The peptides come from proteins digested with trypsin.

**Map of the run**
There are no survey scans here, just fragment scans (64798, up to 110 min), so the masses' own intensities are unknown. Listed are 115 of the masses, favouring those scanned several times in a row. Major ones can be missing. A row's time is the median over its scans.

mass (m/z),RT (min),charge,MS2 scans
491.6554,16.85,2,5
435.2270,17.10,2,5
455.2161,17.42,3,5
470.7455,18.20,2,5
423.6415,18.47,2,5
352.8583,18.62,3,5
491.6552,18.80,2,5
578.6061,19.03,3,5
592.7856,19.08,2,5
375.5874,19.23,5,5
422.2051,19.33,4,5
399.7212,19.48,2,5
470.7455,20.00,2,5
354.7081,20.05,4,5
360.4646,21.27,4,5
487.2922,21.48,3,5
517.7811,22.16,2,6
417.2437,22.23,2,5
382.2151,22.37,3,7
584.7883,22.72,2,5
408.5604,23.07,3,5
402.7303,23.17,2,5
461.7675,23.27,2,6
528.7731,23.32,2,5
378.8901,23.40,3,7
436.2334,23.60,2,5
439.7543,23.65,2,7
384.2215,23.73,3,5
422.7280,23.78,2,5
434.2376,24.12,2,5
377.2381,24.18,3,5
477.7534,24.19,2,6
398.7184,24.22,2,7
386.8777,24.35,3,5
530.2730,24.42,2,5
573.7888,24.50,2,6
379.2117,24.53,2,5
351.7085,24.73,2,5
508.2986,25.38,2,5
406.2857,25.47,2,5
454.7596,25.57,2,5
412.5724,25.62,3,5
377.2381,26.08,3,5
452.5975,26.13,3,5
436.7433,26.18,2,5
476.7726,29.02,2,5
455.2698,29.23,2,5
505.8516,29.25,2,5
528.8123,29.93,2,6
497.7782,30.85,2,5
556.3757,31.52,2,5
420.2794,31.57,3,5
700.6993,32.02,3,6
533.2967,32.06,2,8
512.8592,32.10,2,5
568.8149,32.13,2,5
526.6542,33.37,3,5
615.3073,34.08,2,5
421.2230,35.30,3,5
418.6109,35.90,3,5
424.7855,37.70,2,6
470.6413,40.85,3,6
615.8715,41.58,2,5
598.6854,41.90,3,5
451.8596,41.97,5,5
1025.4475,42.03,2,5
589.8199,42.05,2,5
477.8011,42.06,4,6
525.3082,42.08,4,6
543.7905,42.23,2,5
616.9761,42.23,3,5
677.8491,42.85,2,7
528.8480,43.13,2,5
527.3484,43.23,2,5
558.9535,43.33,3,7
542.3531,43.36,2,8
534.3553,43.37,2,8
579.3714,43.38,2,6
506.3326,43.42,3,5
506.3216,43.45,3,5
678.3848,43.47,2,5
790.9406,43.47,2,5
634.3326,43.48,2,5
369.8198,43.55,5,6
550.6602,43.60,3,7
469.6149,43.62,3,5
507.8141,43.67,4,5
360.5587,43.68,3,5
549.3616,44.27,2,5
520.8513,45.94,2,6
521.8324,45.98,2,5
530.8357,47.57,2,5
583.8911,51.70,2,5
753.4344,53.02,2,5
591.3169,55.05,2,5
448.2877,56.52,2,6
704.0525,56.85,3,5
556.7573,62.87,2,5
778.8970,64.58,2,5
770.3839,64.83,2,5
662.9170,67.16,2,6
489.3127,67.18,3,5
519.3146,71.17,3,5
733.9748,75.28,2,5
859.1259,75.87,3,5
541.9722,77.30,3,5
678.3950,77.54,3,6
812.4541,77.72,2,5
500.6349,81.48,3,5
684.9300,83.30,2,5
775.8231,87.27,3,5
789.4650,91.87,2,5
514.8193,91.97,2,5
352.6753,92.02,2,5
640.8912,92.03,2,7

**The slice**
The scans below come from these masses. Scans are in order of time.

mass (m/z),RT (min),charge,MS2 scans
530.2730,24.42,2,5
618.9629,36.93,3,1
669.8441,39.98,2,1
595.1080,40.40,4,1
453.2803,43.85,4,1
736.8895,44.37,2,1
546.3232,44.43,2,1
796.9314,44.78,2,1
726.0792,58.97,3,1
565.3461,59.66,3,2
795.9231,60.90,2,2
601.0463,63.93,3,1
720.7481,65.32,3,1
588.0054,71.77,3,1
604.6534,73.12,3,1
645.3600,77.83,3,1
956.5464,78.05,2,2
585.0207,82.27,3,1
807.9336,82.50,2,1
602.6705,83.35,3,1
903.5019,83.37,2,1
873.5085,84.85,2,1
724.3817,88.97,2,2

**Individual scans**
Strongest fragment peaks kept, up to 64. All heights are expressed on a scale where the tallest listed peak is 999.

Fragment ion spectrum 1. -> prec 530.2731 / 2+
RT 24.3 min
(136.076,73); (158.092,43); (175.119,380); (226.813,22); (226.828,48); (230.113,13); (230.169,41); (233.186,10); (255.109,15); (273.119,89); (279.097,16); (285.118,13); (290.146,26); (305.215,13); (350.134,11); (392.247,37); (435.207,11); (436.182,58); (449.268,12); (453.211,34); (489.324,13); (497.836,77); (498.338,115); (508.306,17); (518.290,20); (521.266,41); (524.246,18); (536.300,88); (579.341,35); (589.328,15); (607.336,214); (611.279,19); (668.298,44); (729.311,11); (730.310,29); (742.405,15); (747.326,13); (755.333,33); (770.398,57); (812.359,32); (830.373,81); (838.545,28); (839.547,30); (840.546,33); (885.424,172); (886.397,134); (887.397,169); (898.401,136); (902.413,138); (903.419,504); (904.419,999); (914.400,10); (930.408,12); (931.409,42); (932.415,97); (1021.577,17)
Suggested sequence: [TMTpro]-SGSAYDR (0.99)
Labelled peaks:
* 136.076 = immonium Y
* 158.092 = y1-NH3
* 175.119 = y1
* 273.119 = y2-NH3
* 290.146 = y2
* 305.215 = whole tag
* 350.134 = internal-AYD
* 392.247 = b1
* 436.182 = y3-NH3
* 449.268 = b2
* 453.211 = y3
* 508.306 = a3
* 518.290 = b3-H2O
* 521.266 = precursor-H2O++
* 524.246 = y4
* 536.300 = b3
* 579.341 = a4
* 589.328 = b4-H2O
* 607.336 = b4
* 611.279 = y5
* 668.298 = y6
* 742.405 = a5
* 770.398 = b5
* 885.424 = b6

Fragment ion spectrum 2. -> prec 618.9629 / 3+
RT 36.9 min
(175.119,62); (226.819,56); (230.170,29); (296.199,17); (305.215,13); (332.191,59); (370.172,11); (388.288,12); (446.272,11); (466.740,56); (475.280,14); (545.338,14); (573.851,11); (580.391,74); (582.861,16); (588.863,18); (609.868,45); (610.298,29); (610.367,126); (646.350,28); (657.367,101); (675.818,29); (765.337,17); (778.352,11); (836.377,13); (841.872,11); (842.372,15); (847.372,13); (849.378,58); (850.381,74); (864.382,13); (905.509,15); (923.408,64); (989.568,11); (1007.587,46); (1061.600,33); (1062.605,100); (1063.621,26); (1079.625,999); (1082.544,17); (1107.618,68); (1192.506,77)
Suggested sequence: [TMTpro]-SRDPGDSAEMMQAR (0.99)
Labelled peaks:
* 175.119 = y1
* 305.215 = whole tag
* 332.191 = b3++
* 466.740 = b6++
* 610.298 = b9++
* 646.350 = b3-NH3
* 675.818 = b10++
* 765.337 = y6
* 836.377 = y7
* 923.408 = y8
* 1192.506 = y11

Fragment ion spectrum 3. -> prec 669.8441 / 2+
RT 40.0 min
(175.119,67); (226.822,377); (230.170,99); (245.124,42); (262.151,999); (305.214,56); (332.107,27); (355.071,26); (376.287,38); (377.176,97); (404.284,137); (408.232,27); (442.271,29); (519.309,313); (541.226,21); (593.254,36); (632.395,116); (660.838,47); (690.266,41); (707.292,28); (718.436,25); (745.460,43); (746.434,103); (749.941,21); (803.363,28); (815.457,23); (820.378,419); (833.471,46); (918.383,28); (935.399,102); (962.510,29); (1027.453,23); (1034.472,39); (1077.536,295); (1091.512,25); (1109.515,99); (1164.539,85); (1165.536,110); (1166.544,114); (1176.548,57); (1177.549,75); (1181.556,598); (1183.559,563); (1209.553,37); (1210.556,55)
Suggested sequence: [TMTpro]-VDINSEDSR (0.99)
Labelled peaks:
* 175.119 = y1
* 245.124 = y2-NH3
* 262.151 = y2
* 305.214 = whole tag
* 332.107 = internal-SED
* 376.287 = a1
* 377.176 = y3
* 404.284 = b1
* 519.309 = b2
* 593.254 = y5
* 632.395 = b3
* 660.838 = precursor-H2O++
* 690.266 = y6-NH3
* 707.292 = y6
* 718.436 = a4
* 746.434 = b4
* 803.363 = y7-NH3
* 815.457 = b5-H2O
* 820.378 = y7
* 833.471 = b5
* 918.383 = y8-NH3
* 935.399 = y8
* 962.510 = b6
* 1077.536 = b7

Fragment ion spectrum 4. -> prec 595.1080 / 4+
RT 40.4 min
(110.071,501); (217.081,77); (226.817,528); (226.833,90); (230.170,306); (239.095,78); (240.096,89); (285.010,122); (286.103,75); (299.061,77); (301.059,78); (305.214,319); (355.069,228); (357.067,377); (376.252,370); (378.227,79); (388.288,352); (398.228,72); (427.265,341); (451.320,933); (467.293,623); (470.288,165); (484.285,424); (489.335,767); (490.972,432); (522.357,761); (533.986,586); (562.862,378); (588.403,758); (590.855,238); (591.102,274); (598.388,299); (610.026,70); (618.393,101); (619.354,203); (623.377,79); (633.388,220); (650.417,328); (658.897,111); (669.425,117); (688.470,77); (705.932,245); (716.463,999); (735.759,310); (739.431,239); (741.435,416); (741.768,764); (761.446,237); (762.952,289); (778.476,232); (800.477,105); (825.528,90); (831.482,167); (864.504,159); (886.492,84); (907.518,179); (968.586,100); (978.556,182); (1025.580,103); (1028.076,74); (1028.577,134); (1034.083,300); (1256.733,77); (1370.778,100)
Suggested sequence: [TMTpro]-ALVQHNK[TMTpro]AEQQAK[TMTpro] (0.99)
Labelled peaks:
* 110.071 = immonium H
* 305.214 = whole tag
* 376.252 = b1
* 427.265 = b5++
* 451.320 = y1
* 467.293 = b7+++
* 484.285 = b6++
* 489.335 = b2
* 490.972 = b8+++
* 522.357 = y2
* 533.986 = b9+++
* 588.403 = b3
* 590.855 = precursor-NH3++++
* 591.102 = precursor-NH3++++ isotope
* 618.393 = internal-NK[TMTpro]A
* 619.354 = b11+++
* 633.388 = y3-NH3
* 650.417 = y3
* 688.470 = a4
* 705.932 = y7++
* 716.463 = b4
* 761.446 = y4-NH3
* 762.952 = y8++
* 778.476 = y4
* 800.477 = b9++
* 831.482 = y9++
* 864.504 = b10++
* 907.518 = y5
* 978.556 = y6

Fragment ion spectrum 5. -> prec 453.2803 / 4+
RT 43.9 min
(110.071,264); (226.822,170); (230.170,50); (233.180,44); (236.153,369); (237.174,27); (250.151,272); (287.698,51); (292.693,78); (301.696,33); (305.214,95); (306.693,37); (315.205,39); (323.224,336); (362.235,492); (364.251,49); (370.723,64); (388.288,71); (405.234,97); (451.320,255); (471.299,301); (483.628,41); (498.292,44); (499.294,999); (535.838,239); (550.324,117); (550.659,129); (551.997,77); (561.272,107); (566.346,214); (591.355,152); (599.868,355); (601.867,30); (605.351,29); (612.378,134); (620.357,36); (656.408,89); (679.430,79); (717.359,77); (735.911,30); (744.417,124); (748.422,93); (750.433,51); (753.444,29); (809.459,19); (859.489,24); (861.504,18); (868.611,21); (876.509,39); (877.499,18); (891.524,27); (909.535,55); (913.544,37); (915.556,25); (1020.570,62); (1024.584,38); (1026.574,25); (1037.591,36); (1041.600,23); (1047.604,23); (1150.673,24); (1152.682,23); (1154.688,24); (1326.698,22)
Suggested sequence: [TMTpro]-HLGVLVFQIPVQR (0.80)
Labelled peaks:
* 110.071 = immonium H
* 250.151 = y4++
* 305.214 = whole tag
* 306.693 = b3++
* 370.723 = y6++
* 499.294 = y4
* 535.838 = b7++
* 550.324 = y9++
* 591.355 = b8-NH3++
* 599.868 = b8++
* 612.378 = b3
* 656.408 = b9++

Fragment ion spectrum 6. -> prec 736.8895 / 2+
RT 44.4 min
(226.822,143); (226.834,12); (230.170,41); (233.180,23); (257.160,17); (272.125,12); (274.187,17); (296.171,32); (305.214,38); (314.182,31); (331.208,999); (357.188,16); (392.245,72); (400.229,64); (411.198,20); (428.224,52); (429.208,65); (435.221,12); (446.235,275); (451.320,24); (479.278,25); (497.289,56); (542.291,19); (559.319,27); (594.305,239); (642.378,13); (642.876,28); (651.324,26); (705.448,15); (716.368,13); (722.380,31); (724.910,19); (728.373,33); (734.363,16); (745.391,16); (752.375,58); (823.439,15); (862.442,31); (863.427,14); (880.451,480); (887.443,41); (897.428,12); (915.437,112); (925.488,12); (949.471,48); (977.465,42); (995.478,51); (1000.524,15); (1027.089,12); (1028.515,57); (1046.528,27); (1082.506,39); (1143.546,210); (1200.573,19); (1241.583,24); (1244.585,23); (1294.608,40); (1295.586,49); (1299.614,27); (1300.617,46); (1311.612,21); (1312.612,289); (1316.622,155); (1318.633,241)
Suggested sequence: [TMTpro]-SSNGTYLN[Deamidated]GVR (0.80); alternatively [TMTpro]-SSN[Deamidated]GTYLNGVR (0.15)
Positional isomers that this scan does not fully resolve.
Labelled peaks for the leading candidate:
* 257.160 = y2-NH3
* 272.125 = internal-N[Deamidated]GV
* 274.187 = y2
* 305.214 = whole tag
* 314.182 = y3-NH3
* 331.208 = y3
* 392.245 = b1
* 428.224 = y4-H2O
* 429.208 = y4-NH3
* 435.221 = internal-GTYL
* 446.235 = y4
* 479.278 = b2
* 542.291 = y5-NH3
* 559.319 = y5
* 722.380 = y6
* 728.373 = precursor-NH3++
* 734.363 = b5-NH3
* 862.442 = y8-H2O
* 863.427 = y8-NH3
* 880.451 = y8
* 897.428 = b6-NH3
* 977.465 = y9-NH3

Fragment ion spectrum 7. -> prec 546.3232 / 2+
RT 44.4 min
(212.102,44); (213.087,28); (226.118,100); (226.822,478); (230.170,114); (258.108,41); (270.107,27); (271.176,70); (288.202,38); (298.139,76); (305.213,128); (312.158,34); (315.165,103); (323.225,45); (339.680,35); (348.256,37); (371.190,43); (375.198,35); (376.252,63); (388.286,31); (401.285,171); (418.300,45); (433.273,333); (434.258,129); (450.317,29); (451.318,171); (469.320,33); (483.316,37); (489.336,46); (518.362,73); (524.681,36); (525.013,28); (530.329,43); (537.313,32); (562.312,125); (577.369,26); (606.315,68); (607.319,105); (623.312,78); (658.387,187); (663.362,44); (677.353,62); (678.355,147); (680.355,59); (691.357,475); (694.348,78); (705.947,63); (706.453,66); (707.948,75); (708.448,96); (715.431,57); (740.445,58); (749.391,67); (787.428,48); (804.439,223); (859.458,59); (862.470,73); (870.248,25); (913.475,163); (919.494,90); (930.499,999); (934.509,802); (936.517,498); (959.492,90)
Suggested sequence: [TMTpro]-EGAEIIR (0.45)
Labelled peaks:
* 271.176 = y2-NH3
* 288.202 = y2
* 305.213 = whole tag
* 401.285 = y3
* 434.258 = b1
* 530.329 = y4
* 537.313 = precursor-H2O++
* 562.312 = b3
* 658.387 = y6
* 663.362 = a4
* 691.357 = b4
* 804.439 = b5

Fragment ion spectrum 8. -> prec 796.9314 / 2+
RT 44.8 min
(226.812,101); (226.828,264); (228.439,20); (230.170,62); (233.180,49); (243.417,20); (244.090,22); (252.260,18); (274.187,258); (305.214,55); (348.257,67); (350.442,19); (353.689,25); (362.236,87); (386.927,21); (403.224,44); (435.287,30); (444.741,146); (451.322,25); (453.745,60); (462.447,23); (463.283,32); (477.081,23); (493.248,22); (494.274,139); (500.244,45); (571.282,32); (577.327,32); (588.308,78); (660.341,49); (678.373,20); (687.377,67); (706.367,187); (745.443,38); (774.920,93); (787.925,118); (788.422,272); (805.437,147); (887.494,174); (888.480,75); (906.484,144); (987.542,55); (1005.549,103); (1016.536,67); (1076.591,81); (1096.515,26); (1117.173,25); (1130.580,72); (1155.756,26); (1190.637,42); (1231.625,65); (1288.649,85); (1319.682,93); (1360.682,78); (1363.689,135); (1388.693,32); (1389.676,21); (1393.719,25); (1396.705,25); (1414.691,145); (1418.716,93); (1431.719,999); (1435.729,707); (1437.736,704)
Suggested sequence: [TMTpro]-GTNEVTVANEVR (0.99)
Labelled peaks:
* 274.187 = y2
* 305.214 = whole tag
* 362.236 = b1
* 435.287 = a2
* 463.283 = b2
* 500.244 = y4-NH3
* 571.282 = y5-NH3
* 577.327 = b3
* 588.308 = y5
* 678.373 = a4
* 687.377 = y6
* 706.367 = b4
* 787.925 = precursor-H2O++
* 788.422 = y7
* 805.437 = b5
* 887.494 = y8
* 888.480 = b6-H2O
* 906.484 = b6
* 987.542 = b7-H2O
* 1005.549 = b7
* 1016.536 = y9
* 1076.591 = b8
* 1130.580 = y10
* 1190.637 = b9
* 1231.625 = y11
* 1319.682 = b10

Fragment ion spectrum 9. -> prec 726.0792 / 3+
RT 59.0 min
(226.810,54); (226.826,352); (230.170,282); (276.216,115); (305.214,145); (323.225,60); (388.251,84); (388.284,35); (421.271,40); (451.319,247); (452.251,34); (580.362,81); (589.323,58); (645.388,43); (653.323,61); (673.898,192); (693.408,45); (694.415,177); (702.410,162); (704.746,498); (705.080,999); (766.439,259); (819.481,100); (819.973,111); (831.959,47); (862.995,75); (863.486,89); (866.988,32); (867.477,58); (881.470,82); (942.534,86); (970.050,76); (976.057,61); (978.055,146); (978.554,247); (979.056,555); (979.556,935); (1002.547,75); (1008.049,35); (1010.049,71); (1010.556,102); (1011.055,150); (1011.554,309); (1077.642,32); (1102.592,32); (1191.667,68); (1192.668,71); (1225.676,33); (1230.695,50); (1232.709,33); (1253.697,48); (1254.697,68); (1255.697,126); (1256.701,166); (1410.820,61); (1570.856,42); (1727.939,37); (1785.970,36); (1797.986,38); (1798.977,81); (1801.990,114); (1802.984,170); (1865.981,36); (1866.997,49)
Suggested sequence: [TMTpro]-M[Oxidation]SGGLPK[TMTpro]DWEK[TMTpro] (0.90)
Labelled peaks:
* 305.214 = whole tag
* 451.319 = y1
* 452.251 = b1
* 580.362 = y2
* 589.323 = b4-CH4SO
* 653.323 = b4
* 702.410 = b5-CH4SO
* 704.746 = precursor-CH4SO+++
* 705.080 = precursor-CH4SO+++ isotope
* 766.439 = y3
* 819.481 = y9++
* 862.995 = y10++
* 881.470 = y4
* 1410.820 = y6

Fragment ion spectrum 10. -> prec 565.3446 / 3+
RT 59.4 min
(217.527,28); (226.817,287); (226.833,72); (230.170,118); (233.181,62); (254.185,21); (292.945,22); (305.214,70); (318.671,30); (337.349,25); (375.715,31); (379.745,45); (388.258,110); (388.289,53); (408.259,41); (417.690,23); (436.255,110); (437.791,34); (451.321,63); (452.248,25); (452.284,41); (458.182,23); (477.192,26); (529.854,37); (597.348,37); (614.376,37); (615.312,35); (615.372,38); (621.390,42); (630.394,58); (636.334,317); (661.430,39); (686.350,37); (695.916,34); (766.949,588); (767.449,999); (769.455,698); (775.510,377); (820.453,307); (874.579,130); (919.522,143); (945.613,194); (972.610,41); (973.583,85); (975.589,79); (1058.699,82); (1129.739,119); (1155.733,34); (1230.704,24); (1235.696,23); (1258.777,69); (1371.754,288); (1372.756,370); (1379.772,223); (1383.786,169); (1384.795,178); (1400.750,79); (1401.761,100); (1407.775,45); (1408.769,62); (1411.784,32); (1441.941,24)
Suggested sequence: [TMTpro]-MEALAVPAK[TMTpro]R (0.99)
Labelled peaks:
* 305.214 = whole tag
* 379.745 = y4-NH3++
* 388.258 = y4++
* 408.259 = a1
* 436.255 = b1
* 437.791 = y5++
* 529.854 = y7++
* 636.334 = b3
* 661.430 = y3-NH3
* 775.510 = y4
* 820.453 = b5
* 874.579 = y5
* 919.522 = b6
* 945.613 = y6
* 1058.699 = y7
* 1129.739 = y8
* 1258.777 = y9

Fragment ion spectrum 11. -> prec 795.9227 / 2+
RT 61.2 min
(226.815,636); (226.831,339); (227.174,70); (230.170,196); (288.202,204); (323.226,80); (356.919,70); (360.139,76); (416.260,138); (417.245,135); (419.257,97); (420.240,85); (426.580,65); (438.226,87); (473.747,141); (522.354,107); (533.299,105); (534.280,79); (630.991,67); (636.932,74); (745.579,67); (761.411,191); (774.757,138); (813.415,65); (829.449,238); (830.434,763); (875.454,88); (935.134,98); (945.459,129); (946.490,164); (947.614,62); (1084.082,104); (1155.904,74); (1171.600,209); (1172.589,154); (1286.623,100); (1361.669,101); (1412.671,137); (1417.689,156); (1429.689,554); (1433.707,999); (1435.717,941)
Suggested sequence: [TMTpro]-NNLDNAVEELR (0.99)
Labelled peaks:
* 288.202 = y2
* 417.245 = y3
* 419.257 = b1
* 533.299 = b2
* 761.411 = b4
* 813.415 = y7-NH3
* 830.434 = y7
* 875.454 = b5
* 945.459 = y8
* 946.490 = b6
* 1172.589 = y10
* 1286.623 = b9-NH3

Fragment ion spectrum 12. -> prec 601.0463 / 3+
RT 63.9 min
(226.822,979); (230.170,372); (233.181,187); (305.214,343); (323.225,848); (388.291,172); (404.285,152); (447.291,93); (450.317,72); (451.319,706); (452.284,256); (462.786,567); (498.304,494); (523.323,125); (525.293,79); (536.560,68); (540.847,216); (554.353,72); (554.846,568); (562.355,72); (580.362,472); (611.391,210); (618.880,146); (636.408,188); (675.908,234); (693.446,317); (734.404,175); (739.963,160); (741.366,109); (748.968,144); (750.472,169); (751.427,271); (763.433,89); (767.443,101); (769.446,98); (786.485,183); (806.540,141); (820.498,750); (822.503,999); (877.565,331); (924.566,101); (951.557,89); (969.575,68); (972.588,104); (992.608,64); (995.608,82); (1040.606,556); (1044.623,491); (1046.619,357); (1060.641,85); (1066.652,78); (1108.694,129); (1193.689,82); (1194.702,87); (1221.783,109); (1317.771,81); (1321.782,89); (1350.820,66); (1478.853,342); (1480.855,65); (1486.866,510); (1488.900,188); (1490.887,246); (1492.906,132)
Suggested sequence: [TMTpro]-EK[TMTpro]EILEK[TMTpro] (0.85)
Labelled peaks:
* 305.214 = whole tag
* 451.319 = y1
* 498.304 = b3++
* 554.846 = b4++
* 562.355 = y2-H2O
* 580.362 = y2
* 611.391 = b5++
* 675.908 = b6++
* 693.446 = y3
* 806.540 = y4
* 995.608 = b3
* 1108.694 = b4
* 1221.783 = b5
* 1350.820 = b6

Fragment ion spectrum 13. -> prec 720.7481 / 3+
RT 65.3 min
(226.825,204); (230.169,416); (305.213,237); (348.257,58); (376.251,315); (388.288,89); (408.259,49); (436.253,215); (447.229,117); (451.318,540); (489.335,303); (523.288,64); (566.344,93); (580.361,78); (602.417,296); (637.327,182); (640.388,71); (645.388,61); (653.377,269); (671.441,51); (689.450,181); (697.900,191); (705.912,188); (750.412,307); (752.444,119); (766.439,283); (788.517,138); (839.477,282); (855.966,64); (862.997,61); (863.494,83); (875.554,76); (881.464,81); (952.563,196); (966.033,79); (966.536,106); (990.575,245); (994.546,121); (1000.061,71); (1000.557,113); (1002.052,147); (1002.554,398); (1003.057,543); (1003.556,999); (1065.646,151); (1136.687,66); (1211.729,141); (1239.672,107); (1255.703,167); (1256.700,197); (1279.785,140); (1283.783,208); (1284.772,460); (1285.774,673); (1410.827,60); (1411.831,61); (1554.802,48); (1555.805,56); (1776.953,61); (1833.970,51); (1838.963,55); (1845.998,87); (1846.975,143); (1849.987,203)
Against scan 9, the neutral mass is about 15.99 Da lighter. Shared peaks include scan 9's y1, y2, y3, y4, y6 and y10++. Shifted by that mass: that scan's b1 to 436.253, b4 to 637.327.
Suggested sequence: [TMTpro]-MSGGLPK[TMTpro]DWEK[TMTpro] (0.99)
Labelled peaks:
* 305.213 = whole tag
* 408.259 = a1
* 436.253 = b1
* 451.318 = y1
* 523.288 = b2
* 580.361 = y2
* 637.327 = b4
* 640.388 = b7++
* 645.388 = internal-PK[TMTpro]D
* 697.900 = b8++
* 705.912 = y6++
* 750.412 = b5
* 766.439 = y3
* 862.997 = y10++
* 863.494 = y10++ isotope
* 881.464 = y4
* 1410.827 = y6
* 1411.831 = y6 isotope
Likely interfering peptide: [TMTpro]-ALLSVSDK[TMTpro]/2 at m/z 720.95, with b2 489.335, y2 566.344, b3 602.417, y3 653.377, b4 689.450, y4 752.444, b5 788.517, y5 839.477, b6 875.554, y6 952.563, b7 990.575, y7 1065.646

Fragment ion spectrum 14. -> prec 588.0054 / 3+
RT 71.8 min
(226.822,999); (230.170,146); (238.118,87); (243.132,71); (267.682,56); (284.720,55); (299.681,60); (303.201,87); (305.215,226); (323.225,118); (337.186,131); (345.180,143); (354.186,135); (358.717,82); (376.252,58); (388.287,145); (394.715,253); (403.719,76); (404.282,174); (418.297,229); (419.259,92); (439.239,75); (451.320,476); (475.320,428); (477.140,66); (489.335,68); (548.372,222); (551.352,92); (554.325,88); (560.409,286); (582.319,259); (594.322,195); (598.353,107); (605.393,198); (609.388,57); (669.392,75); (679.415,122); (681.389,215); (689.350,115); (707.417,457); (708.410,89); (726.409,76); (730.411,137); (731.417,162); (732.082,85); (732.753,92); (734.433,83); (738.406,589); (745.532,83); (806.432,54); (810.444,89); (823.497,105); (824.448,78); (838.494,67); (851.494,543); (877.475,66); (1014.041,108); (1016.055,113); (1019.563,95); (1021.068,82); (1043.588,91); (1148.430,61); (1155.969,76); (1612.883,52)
Suggested sequence: [TMTpro]-NYVGLIEAM[Oxidation]K[TMTpro] (0.99)
Labelled peaks:
* 267.682 = y2-CH4SO++
* 299.681 = y2++
* 305.215 = whole tag
* 419.259 = b1
* 451.320 = y1
* 554.325 = a2
* 582.319 = b2
* 598.353 = y2
* 605.393 = y3-CH4SO
* 669.392 = y3
* 681.389 = b3
* 734.433 = y4-CH4SO
* 738.406 = b4
* 823.497 = a5
* 851.494 = b5

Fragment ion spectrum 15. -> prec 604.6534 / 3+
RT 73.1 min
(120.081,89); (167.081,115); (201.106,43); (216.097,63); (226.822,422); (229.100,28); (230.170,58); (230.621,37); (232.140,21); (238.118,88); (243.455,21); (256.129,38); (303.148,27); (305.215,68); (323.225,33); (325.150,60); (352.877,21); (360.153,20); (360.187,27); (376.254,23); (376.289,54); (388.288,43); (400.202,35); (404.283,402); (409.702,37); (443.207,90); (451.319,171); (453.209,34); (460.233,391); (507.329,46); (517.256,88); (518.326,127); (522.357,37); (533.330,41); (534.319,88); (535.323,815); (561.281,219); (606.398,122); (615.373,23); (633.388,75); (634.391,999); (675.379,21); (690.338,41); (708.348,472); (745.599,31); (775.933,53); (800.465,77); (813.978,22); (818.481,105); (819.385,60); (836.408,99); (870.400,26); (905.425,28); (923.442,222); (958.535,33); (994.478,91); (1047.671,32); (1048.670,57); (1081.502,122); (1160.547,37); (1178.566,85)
Suggested sequence: [TMTpro]-VMVPSASQFTPMGR (0.99)
Labelled peaks:
* 120.081 = immonium F
* 201.106 = internal-PM-CO
* 216.097 = internal-SQ
* 229.100 = internal-PM
* 230.621 = y4++
* 232.140 = y2
* 238.118 = internal-PSA-H2O
* 256.129 = internal-PSA
* 305.215 = whole tag
* 376.289 = a1
* 404.283 = b1
* 409.702 = y7-H2O++
* 443.207 = y4-NH3
* 460.233 = y4
* 507.329 = a2
* 535.323 = b2
* 561.281 = y5
* 606.398 = a3
* 634.391 = b3
* 690.338 = y6-H2O
* 708.348 = y6
* 800.465 = b5-H2O
* 818.481 = b5
* 819.385 = y7-NH3
* 836.408 = y7
* 905.425 = y8-H2O
* 923.442 = y8
* 958.535 = b7-H2O
* 994.478 = y9
* 1081.502 = y10
* 1160.547 = y11-H2O
* 1178.566 = y11

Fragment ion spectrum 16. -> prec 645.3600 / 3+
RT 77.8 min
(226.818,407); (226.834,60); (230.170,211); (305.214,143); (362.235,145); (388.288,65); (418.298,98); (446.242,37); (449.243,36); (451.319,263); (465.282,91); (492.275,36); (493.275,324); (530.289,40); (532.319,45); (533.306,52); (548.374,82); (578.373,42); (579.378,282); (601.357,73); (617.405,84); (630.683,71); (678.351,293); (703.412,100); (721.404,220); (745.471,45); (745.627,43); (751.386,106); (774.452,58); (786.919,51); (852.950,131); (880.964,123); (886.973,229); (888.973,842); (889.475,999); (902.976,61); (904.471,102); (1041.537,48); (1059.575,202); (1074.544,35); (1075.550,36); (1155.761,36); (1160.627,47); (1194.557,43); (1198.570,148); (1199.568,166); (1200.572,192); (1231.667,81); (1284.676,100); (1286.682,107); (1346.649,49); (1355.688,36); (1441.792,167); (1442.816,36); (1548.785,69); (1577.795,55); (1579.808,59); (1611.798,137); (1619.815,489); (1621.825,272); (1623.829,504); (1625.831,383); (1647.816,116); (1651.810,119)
Suggested sequence: [TMTpro]-GMPIATPVFDGAK[TMTpro] with a sodium ion in place of a proton (+21.982 Da); the site is not settled (0.90)
Labelled peaks:
* 305.214 = whole tag
* 362.235 = b1
* 451.319 = y1
* 465.282 = a2
* 493.275 = b2
* 530.289 = y7++
* 579.378 = y3
* 703.412 = b4
* 721.404 = y11++
* 774.452 = b5
* 786.919 = y12++
* 1059.575 = y7
* 1160.627 = y8
* 1231.667 = y9
* 1355.688 = b10
* 1441.792 = y11

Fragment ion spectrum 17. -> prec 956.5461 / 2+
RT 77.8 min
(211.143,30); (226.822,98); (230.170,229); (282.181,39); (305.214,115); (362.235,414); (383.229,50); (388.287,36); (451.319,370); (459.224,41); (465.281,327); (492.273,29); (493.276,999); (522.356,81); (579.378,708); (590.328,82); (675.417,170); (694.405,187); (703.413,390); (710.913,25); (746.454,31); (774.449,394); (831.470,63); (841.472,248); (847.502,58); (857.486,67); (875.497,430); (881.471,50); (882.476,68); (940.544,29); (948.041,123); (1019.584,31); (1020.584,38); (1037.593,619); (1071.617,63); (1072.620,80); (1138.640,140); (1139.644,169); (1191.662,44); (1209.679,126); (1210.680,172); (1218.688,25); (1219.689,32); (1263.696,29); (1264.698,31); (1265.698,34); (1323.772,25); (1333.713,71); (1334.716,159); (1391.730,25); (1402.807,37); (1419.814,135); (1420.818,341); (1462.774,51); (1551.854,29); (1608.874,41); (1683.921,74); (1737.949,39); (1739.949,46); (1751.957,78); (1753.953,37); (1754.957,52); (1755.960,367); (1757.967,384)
Compared with scan 16, the neutral mass is about 21.98 Da lighter. Recurring here: scan 16's b1, b2, b4, b5, y1 and y3. Shifted by that mass: that scan's b10 to 1333.713, y7 to 1037.593, y8 to 1138.640, y9 to 1209.679, y11 to 1419.814.
Suggested sequence: [TMTpro]-GMPIATPVFDGAK[TMTpro] (0.99)
Labelled peaks:
* 211.143 = internal-PI
* 282.181 = internal-PIA
* 305.214 = whole tag
* 362.235 = b1
* 383.229 = internal-PIAT
* 451.319 = y1
* 459.224 = internal-PVFD
* 465.281 = a2
* 493.276 = b2
* 522.356 = y2
* 579.378 = y3
* 590.328 = b3
* 675.417 = a4
* 694.405 = y4
* 703.413 = b4
* 746.454 = a5
* 774.449 = b5
* 841.472 = y5
* 847.502 = a6
* 857.486 = b6-H2O
* 875.497 = b6
* 940.544 = y6
* 948.041 = precursor-NH3++
* 1019.584 = y7-H2O
* 1020.584 = y7-H2O isotope
* 1037.593 = y7
* 1071.617 = b8
* 1072.620 = b8 isotope
* 1138.640 = y8
* 1139.644 = y8 isotope
* 1191.662 = y9-H2O
* 1209.679 = y9
* 1210.680 = y9 isotope
* 1218.688 = b9
* 1219.689 = b9 isotope
* 1333.713 = b10
* 1419.814 = y11

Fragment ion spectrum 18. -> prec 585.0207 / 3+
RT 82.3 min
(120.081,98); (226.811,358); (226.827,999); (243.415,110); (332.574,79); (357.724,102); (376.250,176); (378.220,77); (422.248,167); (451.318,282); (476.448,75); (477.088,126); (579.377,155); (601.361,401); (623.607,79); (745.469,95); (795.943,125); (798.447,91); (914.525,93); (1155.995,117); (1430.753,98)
Suggested sequence: [TMTpro]-APQIEAFLQK[TMTpro] (0.95)
Labelled peaks:
* 120.081 = immonium F
* 376.250 = b1
* 451.318 = y1
* 579.377 = y2
* 601.361 = b3
* 914.525 = b6

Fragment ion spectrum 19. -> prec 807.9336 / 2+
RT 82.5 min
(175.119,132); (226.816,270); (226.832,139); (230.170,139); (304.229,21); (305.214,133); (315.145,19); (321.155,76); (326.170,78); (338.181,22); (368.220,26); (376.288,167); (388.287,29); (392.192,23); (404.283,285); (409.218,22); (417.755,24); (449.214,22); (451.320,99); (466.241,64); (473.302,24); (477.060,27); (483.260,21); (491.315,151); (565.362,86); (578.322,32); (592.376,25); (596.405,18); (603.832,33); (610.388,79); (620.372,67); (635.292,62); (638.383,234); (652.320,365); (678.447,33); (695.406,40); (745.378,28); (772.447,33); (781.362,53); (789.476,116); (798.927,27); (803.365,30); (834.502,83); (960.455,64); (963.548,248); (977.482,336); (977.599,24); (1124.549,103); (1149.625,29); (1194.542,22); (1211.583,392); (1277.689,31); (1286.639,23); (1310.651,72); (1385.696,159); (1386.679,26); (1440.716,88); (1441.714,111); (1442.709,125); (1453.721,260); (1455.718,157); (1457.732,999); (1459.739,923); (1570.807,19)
Suggested sequence: [TMTpro]-VSFPVEWGAYR (0.99)
Labelled peaks:
* 175.119 = y1
* 305.214 = whole tag
* 315.145 = internal-WGA
* 321.155 = y2-NH3
* 326.170 = internal-PVE
* 338.181 = y2
* 376.288 = a1
* 392.192 = y3-NH3
* 404.283 = b1
* 409.218 = y3
* 449.214 = y4-NH3
* 466.241 = y4
* 473.302 = b2-H2O
* 491.315 = b2
* 610.388 = a3
* 620.372 = b3-H2O
* 635.292 = y5-NH3
* 638.383 = b3
* 652.320 = y5
* 781.362 = y6
* 798.927 = precursor-H2O++
* 834.502 = b5
* 960.455 = y8-NH3
* 963.548 = b6
* 977.482 = y8
* 1124.549 = y9
* 1149.625 = b7
* 1211.583 = y10
* 1277.689 = b9

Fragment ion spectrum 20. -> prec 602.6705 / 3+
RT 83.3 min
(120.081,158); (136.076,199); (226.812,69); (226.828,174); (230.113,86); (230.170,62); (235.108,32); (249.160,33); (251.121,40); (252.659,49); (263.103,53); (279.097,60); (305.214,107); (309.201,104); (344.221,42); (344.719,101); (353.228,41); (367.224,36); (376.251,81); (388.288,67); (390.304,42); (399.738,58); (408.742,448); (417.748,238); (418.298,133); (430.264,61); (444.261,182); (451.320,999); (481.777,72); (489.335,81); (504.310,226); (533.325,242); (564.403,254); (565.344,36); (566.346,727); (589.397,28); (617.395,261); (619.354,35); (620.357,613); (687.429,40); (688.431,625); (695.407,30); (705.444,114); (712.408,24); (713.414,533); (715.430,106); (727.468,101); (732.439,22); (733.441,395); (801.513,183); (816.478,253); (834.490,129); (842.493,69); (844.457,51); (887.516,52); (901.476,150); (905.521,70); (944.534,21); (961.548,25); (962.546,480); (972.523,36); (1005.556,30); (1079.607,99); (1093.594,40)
Suggested sequence: [TMTpro]-IDSITAGMFDK[TMTpro] (0.70); alternatively [TMTpro]-LDSITAGMFDK[TMTpro] (0.30)
These differ only by I and L, which have the same mass.
Labelled peaks for the leading candidate:
* 120.081 = immonium F
* 230.113 = internal-TAG
* 235.108 = internal-FD-CO
* 263.103 = internal-FD
* 305.214 = whole tag
* 390.304 = a1
* 418.298 = b1
* 451.320 = y1
* 533.325 = b2
* 566.346 = y2
* 620.357 = b3
* 695.407 = y3-H2O
* 705.444 = a4
* 713.414 = y3
* 715.430 = b4-H2O
* 733.441 = b4
* 816.478 = b5-H2O
* 834.490 = b5
* 844.457 = y4
* 887.516 = b6-H2O
* 901.476 = y5
* 905.521 = b6
* 944.534 = b7-H2O
* 962.546 = b7
* 1093.594 = b8

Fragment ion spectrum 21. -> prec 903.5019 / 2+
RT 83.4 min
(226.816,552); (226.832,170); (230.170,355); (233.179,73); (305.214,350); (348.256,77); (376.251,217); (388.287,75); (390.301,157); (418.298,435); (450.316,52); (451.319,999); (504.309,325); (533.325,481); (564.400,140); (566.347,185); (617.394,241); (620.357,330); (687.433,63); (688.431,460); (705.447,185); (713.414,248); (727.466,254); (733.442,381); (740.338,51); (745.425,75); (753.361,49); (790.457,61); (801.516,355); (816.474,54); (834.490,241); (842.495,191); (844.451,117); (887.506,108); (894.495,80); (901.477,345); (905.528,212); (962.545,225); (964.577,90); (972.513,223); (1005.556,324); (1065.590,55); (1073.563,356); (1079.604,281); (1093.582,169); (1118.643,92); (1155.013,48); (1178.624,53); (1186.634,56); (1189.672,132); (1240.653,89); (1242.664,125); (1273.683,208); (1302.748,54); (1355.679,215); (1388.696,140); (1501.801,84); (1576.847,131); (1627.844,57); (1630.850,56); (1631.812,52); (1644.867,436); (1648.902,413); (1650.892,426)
Suggested sequence: [TMTpro]-IDSITAGMFDK[TMTpro] (0.70); alternatively [TMTpro]-LDSITAGMFDK[TMTpro] (0.30)
These differ only by I and L, which have the same mass.
Labelled peaks for the leading candidate:
* 305.214 = whole tag
* 390.301 = a1
* 418.298 = b1
* 451.319 = y1
* 533.325 = b2
* 566.347 = y2
* 620.357 = b3
* 705.447 = a4
* 713.414 = y3
* 733.442 = b4
* 816.474 = b5-H2O
* 834.490 = b5
* 844.451 = y4
* 887.506 = b6-H2O
* 894.495 = precursor-H2O++
* 901.477 = y5
* 905.528 = b6
* 962.545 = b7
* 972.513 = y6
* 1065.590 = a8
* 1073.563 = y7
* 1093.582 = b8
* 1186.634 = y8
* 1240.653 = b9
* 1273.683 = y9
* 1355.679 = b10
* 1388.696 = y10
Likely interfering peptide: [TMTpro]-AQLAIYDYIK[TMTpro]/2 at m/z 903.54, with b2 504.309, y2 564.400, b3 617.394, b4 688.431, y3 727.466, b5 801.516, y4 842.495, b6 964.577, y5 1005.556, b7 1079.604, y6 1118.643, y7 1189.672, b8 1242.664

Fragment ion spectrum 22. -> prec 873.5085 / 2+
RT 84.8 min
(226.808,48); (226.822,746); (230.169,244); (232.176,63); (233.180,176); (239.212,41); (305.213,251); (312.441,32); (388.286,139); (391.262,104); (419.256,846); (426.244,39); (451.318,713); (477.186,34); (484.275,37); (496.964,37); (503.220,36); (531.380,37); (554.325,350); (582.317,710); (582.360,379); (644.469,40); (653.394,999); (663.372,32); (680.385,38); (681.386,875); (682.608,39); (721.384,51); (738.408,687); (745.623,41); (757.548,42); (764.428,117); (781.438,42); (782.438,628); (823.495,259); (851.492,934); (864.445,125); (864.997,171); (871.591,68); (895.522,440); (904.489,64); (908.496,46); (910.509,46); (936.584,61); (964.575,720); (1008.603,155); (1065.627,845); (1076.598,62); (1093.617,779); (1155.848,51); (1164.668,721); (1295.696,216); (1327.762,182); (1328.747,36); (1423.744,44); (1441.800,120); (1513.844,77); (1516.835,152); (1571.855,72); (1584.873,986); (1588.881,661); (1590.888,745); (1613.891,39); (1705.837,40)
Against scan 14, this peptide measures about 15.99 Da lighter. The peaks in common include scan 14's b1, b2, b3, b4, b5 and y1. Shifted by that mass: scan 14's y2 to 582.360, y3 to 653.394.
Suggested sequence: [TMTpro]-NYVGLIEAMK[TMTpro] (0.99)
Labelled peaks:
* 305.213 = whole tag
* 391.262 = a1
* 419.256 = b1
* 451.318 = y1
* 554.325 = a2
* 582.317 = b2
* 582.360 = y2
* 653.394 = y3
* 663.372 = b3-H2O
* 681.386 = b3
* 721.384 = b4-NH3
* 738.408 = b4
* 764.428 = y4-H2O
* 782.438 = y4
* 823.495 = a5
* 851.492 = b5
* 864.997 = precursor-NH3++
* 895.522 = y5
* 936.584 = a6
* 964.575 = b6
* 1008.603 = y6
* 1065.627 = y7
* 1076.598 = b7-NH3
* 1093.617 = b7
* 1295.696 = b9
* 1327.762 = y9

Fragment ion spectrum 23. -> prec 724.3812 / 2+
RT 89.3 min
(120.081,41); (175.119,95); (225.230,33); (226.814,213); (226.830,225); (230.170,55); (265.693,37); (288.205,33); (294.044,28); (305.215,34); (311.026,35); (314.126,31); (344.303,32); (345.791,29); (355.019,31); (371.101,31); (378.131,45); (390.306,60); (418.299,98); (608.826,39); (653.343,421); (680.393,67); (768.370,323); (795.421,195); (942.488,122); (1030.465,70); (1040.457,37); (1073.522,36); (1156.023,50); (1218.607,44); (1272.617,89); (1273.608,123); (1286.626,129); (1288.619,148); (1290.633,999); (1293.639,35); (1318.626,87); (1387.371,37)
Suggested sequence: [TMTpro]-IFDDFMSLR (0.99)
Labelled peaks:
* 120.081 = immonium F
* 175.119 = y1
* 288.205 = y2
* 305.215 = whole tag
* 378.131 = internal-FDD
* 390.306 = a1
* 418.299 = b1
* 653.343 = y5
* 680.393 = b3
* 768.370 = y6
* 795.421 = b4
* 942.488 = b5
* 1030.465 = y8
* 1073.522 = b6

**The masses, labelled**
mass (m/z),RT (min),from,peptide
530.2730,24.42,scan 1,[TMTpro]-SGSAYDR
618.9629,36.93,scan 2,[TMTpro]-SRDPGDSAEMMQAR
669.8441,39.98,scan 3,[TMTpro]-VDINSEDSR
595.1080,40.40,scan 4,[TMTpro]-ALVQHNK[TMTpro]AEQQAK[TMTpro]
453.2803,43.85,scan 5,[TMTpro]-HLGVLVFQIPVQR (uncertain)
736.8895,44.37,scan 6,[TMTpro]-SSNGTYLN[Deamidated]GVR (site uncertain)
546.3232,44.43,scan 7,[TMTpro]-EGAEIIR (only a guess)
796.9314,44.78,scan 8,[TMTpro]-GTNEVTVANEVR
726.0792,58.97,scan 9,[TMTpro]-M[Oxidation]SGGLPK[TMTpro]DWEK[TMTpro]
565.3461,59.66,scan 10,[TMTpro]-MEALAVPAK[TMTpro]R
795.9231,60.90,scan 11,[TMTpro]-NNLDNAVEELR
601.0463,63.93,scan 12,[TMTpro]-EK[TMTpro]EILEK[TMTpro]
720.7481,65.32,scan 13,[TMTpro]-MSGGLPK[TMTpro]DWEK[TMTpro]
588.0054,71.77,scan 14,[TMTpro]-NYVGLIEAM[Oxidation]K[TMTpro]
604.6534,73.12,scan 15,[TMTpro]-VMVPSASQFTPMGR
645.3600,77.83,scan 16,[TMTpro]-GMPIATPVFDGAK[TMTpro] with a sodium ion in place of a proton (+21.982 Da); the site is not settled
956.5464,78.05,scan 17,[TMTpro]-GMPIATPVFDGAK[TMTpro]
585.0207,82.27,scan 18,[TMTpro]-APQIEAFLQK[TMTpro]
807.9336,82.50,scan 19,[TMTpro]-VSFPVEWGAYR
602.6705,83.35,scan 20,[TMTpro]-IDSITAGMFDK[TMTpro] (I or L uncertain)
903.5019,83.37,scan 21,[TMTpro]-IDSITAGMFDK[TMTpro] (I or L uncertain)
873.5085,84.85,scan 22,[TMTpro]-NYVGLIEAMK[TMTpro]
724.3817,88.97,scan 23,[TMTpro]-IFDDFMSLR